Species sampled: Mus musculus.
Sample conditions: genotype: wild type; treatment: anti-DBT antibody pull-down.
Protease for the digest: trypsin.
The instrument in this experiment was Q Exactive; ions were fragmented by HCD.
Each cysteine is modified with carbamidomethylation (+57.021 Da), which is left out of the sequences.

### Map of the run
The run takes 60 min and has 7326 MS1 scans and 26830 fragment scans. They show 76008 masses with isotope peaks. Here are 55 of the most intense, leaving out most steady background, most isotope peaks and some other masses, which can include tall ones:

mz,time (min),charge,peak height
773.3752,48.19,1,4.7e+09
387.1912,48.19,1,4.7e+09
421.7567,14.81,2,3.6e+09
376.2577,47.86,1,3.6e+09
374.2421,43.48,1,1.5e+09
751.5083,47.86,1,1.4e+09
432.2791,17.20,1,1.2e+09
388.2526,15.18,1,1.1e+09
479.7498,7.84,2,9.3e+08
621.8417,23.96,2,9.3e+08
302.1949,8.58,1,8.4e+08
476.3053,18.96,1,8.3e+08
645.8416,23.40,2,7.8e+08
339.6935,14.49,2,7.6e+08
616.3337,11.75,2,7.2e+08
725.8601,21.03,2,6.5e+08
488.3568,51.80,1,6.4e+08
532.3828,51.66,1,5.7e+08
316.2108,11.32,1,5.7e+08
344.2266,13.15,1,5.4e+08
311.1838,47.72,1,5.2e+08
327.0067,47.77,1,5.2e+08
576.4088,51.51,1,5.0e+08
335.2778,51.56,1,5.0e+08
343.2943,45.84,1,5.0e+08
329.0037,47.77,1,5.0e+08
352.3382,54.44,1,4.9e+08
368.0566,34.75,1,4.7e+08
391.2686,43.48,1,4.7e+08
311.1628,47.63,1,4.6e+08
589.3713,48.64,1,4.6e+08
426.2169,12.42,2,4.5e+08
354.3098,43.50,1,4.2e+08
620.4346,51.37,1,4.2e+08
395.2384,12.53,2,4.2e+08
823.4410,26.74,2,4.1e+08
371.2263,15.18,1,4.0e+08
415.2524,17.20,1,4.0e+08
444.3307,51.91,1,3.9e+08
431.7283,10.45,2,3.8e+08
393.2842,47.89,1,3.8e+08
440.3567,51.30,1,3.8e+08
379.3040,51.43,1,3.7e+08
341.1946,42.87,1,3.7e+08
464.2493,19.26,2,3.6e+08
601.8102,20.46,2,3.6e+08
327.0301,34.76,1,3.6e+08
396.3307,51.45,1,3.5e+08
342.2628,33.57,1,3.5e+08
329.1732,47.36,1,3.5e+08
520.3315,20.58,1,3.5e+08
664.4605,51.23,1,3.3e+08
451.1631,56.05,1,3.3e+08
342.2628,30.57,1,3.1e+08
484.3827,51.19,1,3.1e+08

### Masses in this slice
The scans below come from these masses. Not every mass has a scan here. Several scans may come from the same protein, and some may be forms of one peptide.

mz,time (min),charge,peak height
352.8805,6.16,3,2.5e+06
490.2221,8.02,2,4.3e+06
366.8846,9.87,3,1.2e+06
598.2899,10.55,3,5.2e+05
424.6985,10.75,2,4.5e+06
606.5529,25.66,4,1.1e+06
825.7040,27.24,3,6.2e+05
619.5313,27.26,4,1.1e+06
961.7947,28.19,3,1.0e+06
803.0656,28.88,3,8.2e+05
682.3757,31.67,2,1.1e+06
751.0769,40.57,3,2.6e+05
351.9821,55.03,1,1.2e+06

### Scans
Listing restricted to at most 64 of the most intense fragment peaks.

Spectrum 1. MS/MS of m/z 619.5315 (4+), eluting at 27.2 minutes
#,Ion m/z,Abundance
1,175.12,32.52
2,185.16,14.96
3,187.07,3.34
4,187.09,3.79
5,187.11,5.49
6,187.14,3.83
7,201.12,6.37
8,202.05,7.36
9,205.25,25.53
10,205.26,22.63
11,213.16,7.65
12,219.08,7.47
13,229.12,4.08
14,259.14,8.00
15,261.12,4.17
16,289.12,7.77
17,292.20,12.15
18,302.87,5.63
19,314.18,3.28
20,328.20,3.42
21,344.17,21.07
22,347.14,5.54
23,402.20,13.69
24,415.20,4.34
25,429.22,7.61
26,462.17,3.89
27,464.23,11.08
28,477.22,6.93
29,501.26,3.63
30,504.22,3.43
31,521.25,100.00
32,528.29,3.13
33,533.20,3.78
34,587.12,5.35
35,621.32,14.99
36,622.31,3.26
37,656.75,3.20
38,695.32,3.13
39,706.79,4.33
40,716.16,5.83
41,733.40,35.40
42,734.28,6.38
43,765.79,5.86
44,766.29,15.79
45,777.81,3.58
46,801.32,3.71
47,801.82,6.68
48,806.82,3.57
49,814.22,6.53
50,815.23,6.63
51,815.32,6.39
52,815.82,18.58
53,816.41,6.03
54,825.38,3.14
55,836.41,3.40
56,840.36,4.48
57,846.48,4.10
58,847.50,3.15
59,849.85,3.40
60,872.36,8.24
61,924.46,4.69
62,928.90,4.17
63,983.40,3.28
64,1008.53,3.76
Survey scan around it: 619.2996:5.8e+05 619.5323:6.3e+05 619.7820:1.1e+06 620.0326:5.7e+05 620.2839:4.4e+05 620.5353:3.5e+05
Matched peaks: 175.12 (y1), 464.23 (y4), 521.25 (y5), 733.40 (y7), 846.48 (y8), 219.08 (b2), 347.14 (b3), 462.17 (b4), 533.20 (b5), 814.22 (b7), 765.79 (b14++), 815.32 (b15++), 259.14 (y2-NH3), 504.22 (y5-NH3), 815.23 (b7 isotope)
ID: AM(+15.99)QDAEVSKSDIGEVILVGGMTR with an iron(III) ion in place of three protons (+52.911 Da); the site is not settled (confidence 90%)

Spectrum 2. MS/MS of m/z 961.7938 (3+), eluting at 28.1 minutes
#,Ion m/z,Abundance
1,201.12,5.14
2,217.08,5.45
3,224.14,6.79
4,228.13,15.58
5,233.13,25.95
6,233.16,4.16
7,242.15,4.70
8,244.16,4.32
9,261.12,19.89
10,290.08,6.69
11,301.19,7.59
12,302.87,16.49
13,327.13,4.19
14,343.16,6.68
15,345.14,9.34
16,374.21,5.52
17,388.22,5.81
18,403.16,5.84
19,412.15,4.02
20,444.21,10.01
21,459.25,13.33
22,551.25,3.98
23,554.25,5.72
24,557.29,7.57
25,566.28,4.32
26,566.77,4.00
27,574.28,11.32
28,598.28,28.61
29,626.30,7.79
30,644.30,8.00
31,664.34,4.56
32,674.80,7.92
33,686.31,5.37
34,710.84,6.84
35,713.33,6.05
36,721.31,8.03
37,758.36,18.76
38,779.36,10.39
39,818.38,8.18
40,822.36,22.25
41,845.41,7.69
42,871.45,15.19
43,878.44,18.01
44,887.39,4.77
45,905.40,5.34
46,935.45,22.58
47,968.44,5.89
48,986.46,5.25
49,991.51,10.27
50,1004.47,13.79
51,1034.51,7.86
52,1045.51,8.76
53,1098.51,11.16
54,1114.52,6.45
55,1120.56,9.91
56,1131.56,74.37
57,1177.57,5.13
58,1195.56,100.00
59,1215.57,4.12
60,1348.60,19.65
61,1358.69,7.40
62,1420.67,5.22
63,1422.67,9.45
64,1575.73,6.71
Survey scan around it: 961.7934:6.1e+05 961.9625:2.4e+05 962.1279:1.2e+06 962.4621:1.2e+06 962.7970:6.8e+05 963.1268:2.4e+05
Matched peaks: 244.16 (y2), 301.19 (y3), 388.22 (y4), 459.25 (y5), 574.28 (y6), 721.31 (y7), 822.36 (y8), 935.45 (y9), 1098.51 (y10), 1195.56 (y11), 598.28 (y11++), 242.15 (b2), 644.30 (b5), 905.40 (b8), 1004.47 (b9), 566.77 (b10++), 1348.60 (b12), 674.80 (b12++), 1575.73 (b14), 758.36 (y8-CH4SO), 871.45 (y9-CH4SO), 1034.51 (y10-CH4SO), 1131.56 (y11-CH4SO), 566.28 (y11-CH4SO++), 1358.69 (y13-CH4SO), 224.14 (b2-H2O), 626.30 (b5-H2O), 713.33 (b6-H2O), 887.39 (b8-H2O), 986.46 (b9-H2O), 1114.52 (b10-H2O), 1215.57 (b11-H2O), 779.36 (b14-H2O++), 201.12 (internal LS), 217.08 (internal TD), 228.13 (internal VQ), 233.13 (internal PY-CO), 261.12 (internal PY), 290.08 (internal CE), 327.13 (internal QTD-H2O), 343.16 (internal DIN), 345.14 (internal QTD), 374.21 (internal LPY), 403.16 (internal CEL), 444.21 (internal VQTD)
ID: (+42.01)-AKCELSSSVQTDINLPYLTM(+15.99)DASGPK (confidence 90%); alternatively AK(+42.01)CELSSSVQTDINLPYLTM(+15.99)DASGPK (confidence 5%)
Same sequence; the site is what is uncertain.

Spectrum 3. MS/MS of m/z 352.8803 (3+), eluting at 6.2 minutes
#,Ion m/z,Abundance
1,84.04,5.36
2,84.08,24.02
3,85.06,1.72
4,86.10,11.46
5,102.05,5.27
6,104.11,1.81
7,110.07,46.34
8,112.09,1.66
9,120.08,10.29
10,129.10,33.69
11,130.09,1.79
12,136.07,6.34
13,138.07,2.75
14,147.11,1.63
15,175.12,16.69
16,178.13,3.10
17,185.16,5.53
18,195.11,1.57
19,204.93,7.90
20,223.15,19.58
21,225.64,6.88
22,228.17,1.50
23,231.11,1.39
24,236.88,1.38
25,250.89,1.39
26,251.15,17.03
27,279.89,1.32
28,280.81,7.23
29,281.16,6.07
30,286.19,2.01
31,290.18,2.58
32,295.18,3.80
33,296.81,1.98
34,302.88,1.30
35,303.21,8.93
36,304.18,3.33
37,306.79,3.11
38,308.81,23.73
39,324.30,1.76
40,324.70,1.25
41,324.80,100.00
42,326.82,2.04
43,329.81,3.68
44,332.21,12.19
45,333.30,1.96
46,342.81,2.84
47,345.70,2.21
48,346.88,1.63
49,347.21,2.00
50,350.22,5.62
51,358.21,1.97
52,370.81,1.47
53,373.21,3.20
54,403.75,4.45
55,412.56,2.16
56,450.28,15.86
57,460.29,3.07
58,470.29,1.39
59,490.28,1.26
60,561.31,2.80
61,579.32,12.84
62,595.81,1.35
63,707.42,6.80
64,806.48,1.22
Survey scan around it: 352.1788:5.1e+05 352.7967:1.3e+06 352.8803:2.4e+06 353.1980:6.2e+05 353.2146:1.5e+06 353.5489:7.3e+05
Matched peaks: 175.12 (y1), 303.21 (y2), 450.28 (y3), 225.64 (y3++), 579.32 (y4), 707.42 (y5), 806.48 (y6), 403.75 (y6++), 460.29 (y7++), 251.15 (b2), 350.22 (b3), 304.18 (b5++), 286.19 (y2-NH3), 561.31 (y4-H2O), 281.16 (y4-H2O++), 345.70 (y5-NH3++), 332.21 (b3-H2O), 295.18 (b5-H2O++), 223.15 (a2), 346.88 (prec-H2O+++), 347.21 (prec-NH3+++), 228.17 (internal VK), 470.29 (internal IVKE), 84.04 (imm(E-H2O)), 84.08 (imm(K-NH3)), 86.10 (imm(L/I)), 102.05 (imm(E)), 110.07 (imm(H)), 112.09 (imm(R-NH3)), 120.08 (imm(F))
ID: HIVKEFKR (confidence 99%)

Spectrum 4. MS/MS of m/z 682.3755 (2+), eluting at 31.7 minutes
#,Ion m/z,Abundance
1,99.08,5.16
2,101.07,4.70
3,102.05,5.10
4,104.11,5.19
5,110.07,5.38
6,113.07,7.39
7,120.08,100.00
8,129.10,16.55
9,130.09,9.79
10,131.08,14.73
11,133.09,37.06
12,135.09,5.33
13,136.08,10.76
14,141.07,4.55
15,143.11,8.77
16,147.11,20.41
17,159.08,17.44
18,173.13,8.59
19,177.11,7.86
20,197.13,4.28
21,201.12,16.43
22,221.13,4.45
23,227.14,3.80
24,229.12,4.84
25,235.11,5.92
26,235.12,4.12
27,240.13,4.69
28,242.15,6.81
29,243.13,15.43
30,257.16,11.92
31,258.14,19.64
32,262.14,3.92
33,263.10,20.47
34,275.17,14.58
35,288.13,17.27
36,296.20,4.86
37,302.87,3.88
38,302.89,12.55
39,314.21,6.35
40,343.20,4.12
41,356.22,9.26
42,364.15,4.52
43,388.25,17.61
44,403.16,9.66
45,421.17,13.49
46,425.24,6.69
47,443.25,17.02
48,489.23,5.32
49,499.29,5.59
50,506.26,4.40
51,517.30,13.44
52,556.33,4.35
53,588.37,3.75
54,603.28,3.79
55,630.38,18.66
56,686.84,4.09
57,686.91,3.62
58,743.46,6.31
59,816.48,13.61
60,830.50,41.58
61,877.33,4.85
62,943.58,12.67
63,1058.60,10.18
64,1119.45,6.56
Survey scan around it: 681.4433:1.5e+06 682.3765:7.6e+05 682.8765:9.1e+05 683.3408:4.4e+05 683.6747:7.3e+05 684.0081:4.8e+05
Matched peaks: 147.11 (y1), 275.17 (y2), 388.25 (y3), 517.30 (y4), 630.38 (y5), 743.46 (y6), 830.50 (y7), 943.58 (y8), 1058.60 (y9), 159.08 (b2), 421.17 (b4), 129.10 (y1-H2O), 130.09 (y1-NH3), 257.16 (y2-H2O), 258.14 (y2-NH3), 499.29 (y4-H2O), 141.07 (b2-H2O), 288.13 (b3-H2O), 403.16 (b4-H2O), 603.28 (b6-H2O), 131.08 (a2), 173.13 (internal IS-CO), 201.12 (internal IS), 229.12 (internal DI), 235.11 (internal FD-CO), 242.15 (internal IQ), 243.13 (internal LE), 263.10 (internal FD), 296.20 (internal ISI-H2O), 314.21 (internal ISI), 356.22 (internal ILE), 364.15 (internal TFD), 443.25 (internal SILE), 101.07 (imm(Q)), 102.05 (imm(E)), 120.08 (imm(F))
ID: GTFDISILEIQK (confidence 99%)

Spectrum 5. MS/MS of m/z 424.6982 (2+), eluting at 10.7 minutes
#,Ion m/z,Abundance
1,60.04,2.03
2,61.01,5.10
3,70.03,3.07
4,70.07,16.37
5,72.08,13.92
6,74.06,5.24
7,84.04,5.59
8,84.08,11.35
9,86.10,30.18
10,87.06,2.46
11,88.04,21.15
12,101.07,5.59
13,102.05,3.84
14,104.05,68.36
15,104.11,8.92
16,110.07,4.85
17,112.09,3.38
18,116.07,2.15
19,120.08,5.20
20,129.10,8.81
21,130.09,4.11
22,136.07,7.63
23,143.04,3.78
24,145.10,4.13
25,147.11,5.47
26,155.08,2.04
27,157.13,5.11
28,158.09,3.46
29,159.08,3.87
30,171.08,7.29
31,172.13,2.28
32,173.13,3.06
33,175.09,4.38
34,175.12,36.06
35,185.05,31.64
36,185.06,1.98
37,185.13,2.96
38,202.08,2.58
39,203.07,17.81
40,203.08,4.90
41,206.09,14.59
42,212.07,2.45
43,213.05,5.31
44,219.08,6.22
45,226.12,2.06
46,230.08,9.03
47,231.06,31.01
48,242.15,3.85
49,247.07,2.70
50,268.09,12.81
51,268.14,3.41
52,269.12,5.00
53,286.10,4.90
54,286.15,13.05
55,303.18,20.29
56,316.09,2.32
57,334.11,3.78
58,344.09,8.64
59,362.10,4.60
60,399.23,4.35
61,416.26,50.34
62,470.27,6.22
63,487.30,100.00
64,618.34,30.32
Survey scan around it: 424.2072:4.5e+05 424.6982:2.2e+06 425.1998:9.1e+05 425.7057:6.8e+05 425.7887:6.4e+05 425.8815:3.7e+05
Matched peaks: 175.12 (y1), 303.18 (y2), 416.26 (y3), 487.30 (y4), 618.34 (y5), 231.06 (b2), 362.10 (b3), 158.09 (y1-NH3), 286.15 (y2-NH3), 399.23 (y3-NH3), 470.27 (y4-NH3), 213.05 (b2-H2O), 344.09 (b3-H2O), 88.04 (a1), 203.07 (a2), 334.11 (a3), 157.13 (internal AL-CO), 175.09 (internal MA-CO), 185.13 (internal AL), 203.08 (internal MA), 219.08 (internal N(+0.98)M-CO), 242.15 (internal LQ), 247.07 (internal N(+0.98)M), 84.04 (imm(Q-NH3)), 86.10 (imm(L/I)), 101.07 (imm(Q)), 104.05 (imm(M)), 112.09 (imm(R-NH3))
ID: DN(+0.98)MALQR (confidence 98%)

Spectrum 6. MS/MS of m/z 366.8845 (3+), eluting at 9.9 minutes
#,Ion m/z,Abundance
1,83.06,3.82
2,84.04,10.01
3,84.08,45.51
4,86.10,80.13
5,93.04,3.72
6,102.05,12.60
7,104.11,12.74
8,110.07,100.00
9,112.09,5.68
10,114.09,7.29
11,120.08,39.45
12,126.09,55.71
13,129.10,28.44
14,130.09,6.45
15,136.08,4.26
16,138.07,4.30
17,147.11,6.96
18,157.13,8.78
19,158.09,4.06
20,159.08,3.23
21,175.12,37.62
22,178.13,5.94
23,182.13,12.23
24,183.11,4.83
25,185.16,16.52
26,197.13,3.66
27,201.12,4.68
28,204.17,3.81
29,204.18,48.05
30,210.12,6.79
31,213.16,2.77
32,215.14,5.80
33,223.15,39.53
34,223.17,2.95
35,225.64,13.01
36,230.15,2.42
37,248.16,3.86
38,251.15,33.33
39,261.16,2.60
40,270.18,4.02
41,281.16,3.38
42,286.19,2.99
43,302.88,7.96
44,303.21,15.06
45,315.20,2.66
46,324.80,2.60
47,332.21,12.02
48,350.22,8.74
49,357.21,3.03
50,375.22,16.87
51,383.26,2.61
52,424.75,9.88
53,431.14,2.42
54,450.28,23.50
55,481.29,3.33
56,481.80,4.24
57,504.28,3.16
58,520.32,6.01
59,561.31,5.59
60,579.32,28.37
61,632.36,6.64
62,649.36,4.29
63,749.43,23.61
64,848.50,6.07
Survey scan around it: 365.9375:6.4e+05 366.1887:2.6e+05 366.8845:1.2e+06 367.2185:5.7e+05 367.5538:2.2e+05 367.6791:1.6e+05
Compared with scan 3, the neutral mass is about 42.01 Da heavier. The peaks in common include that scan's b2, b3, y1, y2, y3, y3++ and y4. Shifted by that mass, divided by the ion's charge: that scan's y5 to 749.43, y6 to 848.50, y6++ to 424.75, y7++ to 481.29.
Matched peaks: 175.12 (y1), 303.21 (y2), 450.28 (y3), 225.64 (y3++), 579.32 (y4), 749.43 (y5), 375.22 (y5++), 848.50 (y6), 424.75 (y6++), 481.29 (y7++), 251.15 (b2), 350.22 (b3), 520.32 (b4), 649.36 (b5), 158.09 (y1-NH3), 286.19 (y2-NH3), 561.31 (y4-H2O), 281.16 (y4-H2O++), 332.21 (b3-H2O), 223.15 (a2), 185.16 (internal IV-CO), 213.16 (internal IV), 270.18 (internal VK(+42.01)), 383.26 (internal IVK(+42.01)), 84.04 (imm(E-H2O)), 84.08 (imm(K-NH3)), 86.10 (imm(L/I)), 102.05 (imm(E)), 110.07 (imm(H)), 112.09 (imm(R-NH3)), 120.08 (imm(F)), 126.09 (imm(K(ac)-NH3))
ID: HIVK(+42.01)EFKR (confidence 99%)

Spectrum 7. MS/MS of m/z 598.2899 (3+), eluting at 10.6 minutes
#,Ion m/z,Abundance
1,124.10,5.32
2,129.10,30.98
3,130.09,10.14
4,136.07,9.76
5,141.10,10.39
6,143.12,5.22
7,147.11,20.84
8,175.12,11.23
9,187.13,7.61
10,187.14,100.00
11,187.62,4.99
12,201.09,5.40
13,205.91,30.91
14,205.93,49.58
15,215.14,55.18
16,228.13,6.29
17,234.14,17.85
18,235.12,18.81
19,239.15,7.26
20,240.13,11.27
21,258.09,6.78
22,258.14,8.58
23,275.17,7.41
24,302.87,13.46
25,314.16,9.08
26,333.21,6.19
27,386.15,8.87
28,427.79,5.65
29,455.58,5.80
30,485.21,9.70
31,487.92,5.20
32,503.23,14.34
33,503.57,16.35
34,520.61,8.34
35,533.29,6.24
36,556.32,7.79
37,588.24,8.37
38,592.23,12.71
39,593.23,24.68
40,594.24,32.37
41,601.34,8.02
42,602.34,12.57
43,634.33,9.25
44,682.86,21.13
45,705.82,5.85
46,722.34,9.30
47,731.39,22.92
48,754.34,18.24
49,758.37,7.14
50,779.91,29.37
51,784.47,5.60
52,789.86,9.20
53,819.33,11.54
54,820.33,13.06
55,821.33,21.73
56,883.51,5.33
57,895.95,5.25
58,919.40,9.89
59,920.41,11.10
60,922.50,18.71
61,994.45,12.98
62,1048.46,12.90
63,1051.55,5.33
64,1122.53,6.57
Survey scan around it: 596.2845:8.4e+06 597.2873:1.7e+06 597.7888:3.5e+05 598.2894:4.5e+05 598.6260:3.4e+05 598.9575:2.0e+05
Matched peaks: 147.11 (y1), 234.14 (y2), 333.21 (y3), 533.29 (y5), 994.45 (y9), 1122.53 (y10), 705.82 (y12++), 754.34 (y13++), 503.23 (y13+++), 789.86 (y14++), 215.14 (b2), 129.10 (y1-H2O), 130.09 (y1-NH3), 258.14 (y5-H2O++), 758.37 (y7-H2O), 722.34 (y13-CH4SO++), 187.14 (a2), 386.15 (internal PCQ), 503.57 (y13+++ isotope)
ID: TIAPCQKAM(+15.99)QDAEVSK (confidence 99%)

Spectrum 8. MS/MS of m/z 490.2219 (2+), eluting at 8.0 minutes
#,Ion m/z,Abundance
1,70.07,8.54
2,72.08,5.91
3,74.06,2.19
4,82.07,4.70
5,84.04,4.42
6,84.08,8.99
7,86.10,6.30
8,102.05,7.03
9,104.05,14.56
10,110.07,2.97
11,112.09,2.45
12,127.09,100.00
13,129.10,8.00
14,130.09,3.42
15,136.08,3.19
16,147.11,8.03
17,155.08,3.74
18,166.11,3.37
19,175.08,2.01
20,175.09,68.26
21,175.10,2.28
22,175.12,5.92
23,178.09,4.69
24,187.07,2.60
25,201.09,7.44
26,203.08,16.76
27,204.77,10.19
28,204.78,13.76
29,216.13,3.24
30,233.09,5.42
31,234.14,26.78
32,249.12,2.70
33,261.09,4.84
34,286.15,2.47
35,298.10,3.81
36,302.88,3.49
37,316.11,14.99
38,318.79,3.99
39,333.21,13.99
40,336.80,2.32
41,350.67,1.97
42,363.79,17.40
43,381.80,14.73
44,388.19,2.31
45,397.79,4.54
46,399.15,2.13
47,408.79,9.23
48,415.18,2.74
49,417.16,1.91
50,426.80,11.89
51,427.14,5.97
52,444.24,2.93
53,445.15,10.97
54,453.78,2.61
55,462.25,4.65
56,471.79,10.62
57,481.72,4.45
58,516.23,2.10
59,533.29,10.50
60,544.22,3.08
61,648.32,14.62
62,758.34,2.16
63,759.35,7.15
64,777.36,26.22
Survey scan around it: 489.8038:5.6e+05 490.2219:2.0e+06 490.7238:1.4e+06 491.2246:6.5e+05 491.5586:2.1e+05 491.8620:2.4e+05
Against scan 7, the neutral mass is about 813.42 Da lighter. Shared peaks include that scan's y1, y2, y3 and y5.
Matched peaks: 147.11 (y1), 234.14 (y2), 333.21 (y3), 462.25 (y4), 533.29 (y5), 648.32 (y6), 777.36 (y7), 203.08 (b2), 129.10 (y1-H2O), 130.09 (y1-NH3), 216.13 (y2-H2O), 444.24 (y4-H2O), 759.35 (y7-H2O), 175.09 (a2), 316.11 (internal Q(+0.98)DA), 415.18 (internal DAEV), 445.15 (internal Q(+0.98)DAE), 72.08 (imm(V)), 84.04 (imm(E-H2O)), 84.08 (imm(K-NH3)), 102.05 (imm(E)), 104.05 (imm(M))
ID: AMQ(+0.98)DAEVSK (confidence 99%)

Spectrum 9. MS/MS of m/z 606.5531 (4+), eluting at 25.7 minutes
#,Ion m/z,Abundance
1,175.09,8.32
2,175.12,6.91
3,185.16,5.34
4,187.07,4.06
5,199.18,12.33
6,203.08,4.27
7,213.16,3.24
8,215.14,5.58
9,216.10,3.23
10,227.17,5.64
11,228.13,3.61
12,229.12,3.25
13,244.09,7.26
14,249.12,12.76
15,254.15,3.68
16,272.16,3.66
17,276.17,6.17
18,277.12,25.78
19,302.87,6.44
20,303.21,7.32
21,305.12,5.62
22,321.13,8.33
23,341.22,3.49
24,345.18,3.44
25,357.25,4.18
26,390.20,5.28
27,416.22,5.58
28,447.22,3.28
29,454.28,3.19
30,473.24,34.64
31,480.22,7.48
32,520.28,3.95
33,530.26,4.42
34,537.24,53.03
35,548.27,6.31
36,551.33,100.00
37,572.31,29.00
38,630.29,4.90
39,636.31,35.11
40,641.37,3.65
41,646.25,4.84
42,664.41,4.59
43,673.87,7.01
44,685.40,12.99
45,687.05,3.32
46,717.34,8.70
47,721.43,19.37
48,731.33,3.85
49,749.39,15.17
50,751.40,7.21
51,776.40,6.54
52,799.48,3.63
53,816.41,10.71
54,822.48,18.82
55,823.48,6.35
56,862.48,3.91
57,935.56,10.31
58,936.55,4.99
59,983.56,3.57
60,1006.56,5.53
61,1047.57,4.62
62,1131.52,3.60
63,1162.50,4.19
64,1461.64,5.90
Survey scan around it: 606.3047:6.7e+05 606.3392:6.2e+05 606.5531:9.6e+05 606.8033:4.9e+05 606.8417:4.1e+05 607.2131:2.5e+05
Matched peaks: 175.12 (y1), 276.17 (y2), 480.22 (y4), 537.24 (y5), 636.31 (y6), 749.39 (y7), 862.48 (y8), 203.08 (b2), 646.25 (b6), 1162.50 (b11), 1461.64 (b14), 731.33 (b14++), 416.22 (y4-CH4SO), 473.24 (y5-CH4SO), 572.31 (y6-CH4SO), 685.40 (y7-CH4SO), 175.09 (a2)
ID: AMQDAEVSKSDIGEVILVGGM(+15.99)TR at M+1 (confidence 99%)

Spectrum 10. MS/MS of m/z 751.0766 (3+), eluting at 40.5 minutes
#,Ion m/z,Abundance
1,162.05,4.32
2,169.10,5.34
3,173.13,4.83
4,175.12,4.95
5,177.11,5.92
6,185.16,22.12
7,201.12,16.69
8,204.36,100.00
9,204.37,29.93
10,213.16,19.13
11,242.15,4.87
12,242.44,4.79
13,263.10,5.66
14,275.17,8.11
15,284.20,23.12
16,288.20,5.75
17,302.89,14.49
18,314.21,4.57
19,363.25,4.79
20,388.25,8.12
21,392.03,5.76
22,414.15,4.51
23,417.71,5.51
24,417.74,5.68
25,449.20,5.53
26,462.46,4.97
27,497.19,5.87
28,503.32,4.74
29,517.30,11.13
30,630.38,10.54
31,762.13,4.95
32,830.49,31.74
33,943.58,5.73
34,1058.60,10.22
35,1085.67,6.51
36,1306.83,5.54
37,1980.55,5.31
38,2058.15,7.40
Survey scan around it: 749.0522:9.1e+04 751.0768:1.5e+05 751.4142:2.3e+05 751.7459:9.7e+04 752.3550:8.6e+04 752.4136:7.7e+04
Against scan 4, the neutral mass is about 887.47 Da heavier. Shared peaks include that scan's y2, y3, y4, y5, y7, y8 and y9.
Matched peaks: 275.17 (y2), 388.25 (y3), 517.30 (y4), 630.38 (y5), 830.49 (y7), 943.58 (y8), 1058.60 (y9), 213.16 (b2), 284.20 (b3), 185.16 (a2), 314.21 (internal ISI), 449.20 (internal AVYD)
ID: VIAVYDLGGGTFDISILEIQK (confidence 90%)

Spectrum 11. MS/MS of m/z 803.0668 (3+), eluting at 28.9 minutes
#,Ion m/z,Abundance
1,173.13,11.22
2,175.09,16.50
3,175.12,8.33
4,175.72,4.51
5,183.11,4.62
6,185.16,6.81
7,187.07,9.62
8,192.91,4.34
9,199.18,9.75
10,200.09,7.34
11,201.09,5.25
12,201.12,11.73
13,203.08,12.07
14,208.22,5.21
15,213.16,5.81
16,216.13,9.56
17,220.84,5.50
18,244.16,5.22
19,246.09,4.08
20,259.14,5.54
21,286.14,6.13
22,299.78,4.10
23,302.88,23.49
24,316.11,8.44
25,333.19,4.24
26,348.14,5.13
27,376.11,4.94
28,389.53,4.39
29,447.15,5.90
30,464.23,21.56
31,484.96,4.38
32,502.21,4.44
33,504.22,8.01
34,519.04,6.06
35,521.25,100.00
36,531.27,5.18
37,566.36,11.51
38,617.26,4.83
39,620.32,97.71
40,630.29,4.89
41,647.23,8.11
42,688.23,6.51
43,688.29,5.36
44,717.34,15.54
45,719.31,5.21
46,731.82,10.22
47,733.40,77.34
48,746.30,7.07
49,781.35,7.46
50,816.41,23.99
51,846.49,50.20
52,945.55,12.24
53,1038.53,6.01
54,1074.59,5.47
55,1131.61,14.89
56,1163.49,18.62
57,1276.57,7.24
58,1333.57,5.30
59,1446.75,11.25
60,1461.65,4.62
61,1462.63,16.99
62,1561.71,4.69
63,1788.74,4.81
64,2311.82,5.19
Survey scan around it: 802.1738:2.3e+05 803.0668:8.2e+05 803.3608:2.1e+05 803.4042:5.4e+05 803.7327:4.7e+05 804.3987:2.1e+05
Compared with scan 1, the neutral mass is about 67.92 Da lighter. The peaks in common include that scan's y1, y4, y5, y7 and y8. Shifted by that mass, divided by the ion's charge: that scan's b7 to 746.30, b14++ to 731.82, b15++ to 781.35.
Matched peaks: 175.12 (y1), 464.23 (y4), 521.25 (y5), 620.32 (y6), 733.40 (y7), 846.49 (y8), 945.55 (y9), 1074.59 (y10), 1131.61 (y11), 1446.75 (y14), 1038.53 (y20++), 203.08 (b2), 447.15 (b4), 647.23 (b6), 746.30 (b7), 1163.49 (b11), 1276.57 (b12), 1462.63 (b14), 731.82 (b14++), 1561.71 (b15), 781.35 (b15++), 259.14 (y2-NH3), 504.22 (y5-NH3), 175.09 (a2), 185.16 (internal VI-CO), 187.07 (internal DA), 201.09 (internal AE), 213.16 (internal VI), 216.13 (internal SK), 246.09 (internal GGM), 286.14 (internal DIG), 316.11 (internal Q(+0.98)DA), 376.11 (internal MQ(+0.98)D)
ID: AMQ(+0.98)DAEVSKSDIGEVILVGGMTR (confidence 99%)

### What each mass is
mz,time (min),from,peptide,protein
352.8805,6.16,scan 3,HIVKEFKR,Hspa9
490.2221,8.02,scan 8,AMQ(+0.98)DAEVSK,Hspa9
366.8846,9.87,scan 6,HIVK(+42.01)EFKR,Hspa9
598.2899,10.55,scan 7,TIAPCQKAM(+15.99)QDAEVSK,Hspa9
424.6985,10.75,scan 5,DN(+0.98)MALQR,Hspa9
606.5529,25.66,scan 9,AMQDAEVSKSDIGEVILVGGM(+15.99)TR at M+1,Hspa9
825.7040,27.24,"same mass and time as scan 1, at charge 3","AM(+15.99)QDAEVSKSDIGEVILVGGMTR plus an iron(III) ion in place of three protons (+52.911 Da), site not determined",Hspa9
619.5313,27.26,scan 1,"AM(+15.99)QDAEVSKSDIGEVILVGGMTR plus an iron(III) ion in place of three protons (+52.911 Da), site not determined",Hspa9
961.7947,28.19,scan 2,(+42.01)-AKCELSSSVQTDINLPYLTM(+15.99)DASGPK (site uncertain),Hspa9
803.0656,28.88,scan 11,AMQ(+0.98)DAEVSKSDIGEVILVGGMTR,Hspa9
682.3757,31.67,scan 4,GTFDISILEIQK,Hspa9
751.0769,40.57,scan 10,VIAVYDLGGGTFDISILEIQK,Hspa9
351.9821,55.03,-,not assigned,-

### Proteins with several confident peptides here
- Scans 1, 2, 3, 4, 5, 6, 7, 8, 9, 10 and 11: 8 peptides of Stress-70 protein, mitochondrial (Hspa9, P38647). These scans cover residues 239-259, 285-292, 301-307, 315-340 and 362-391 of its 679 residues.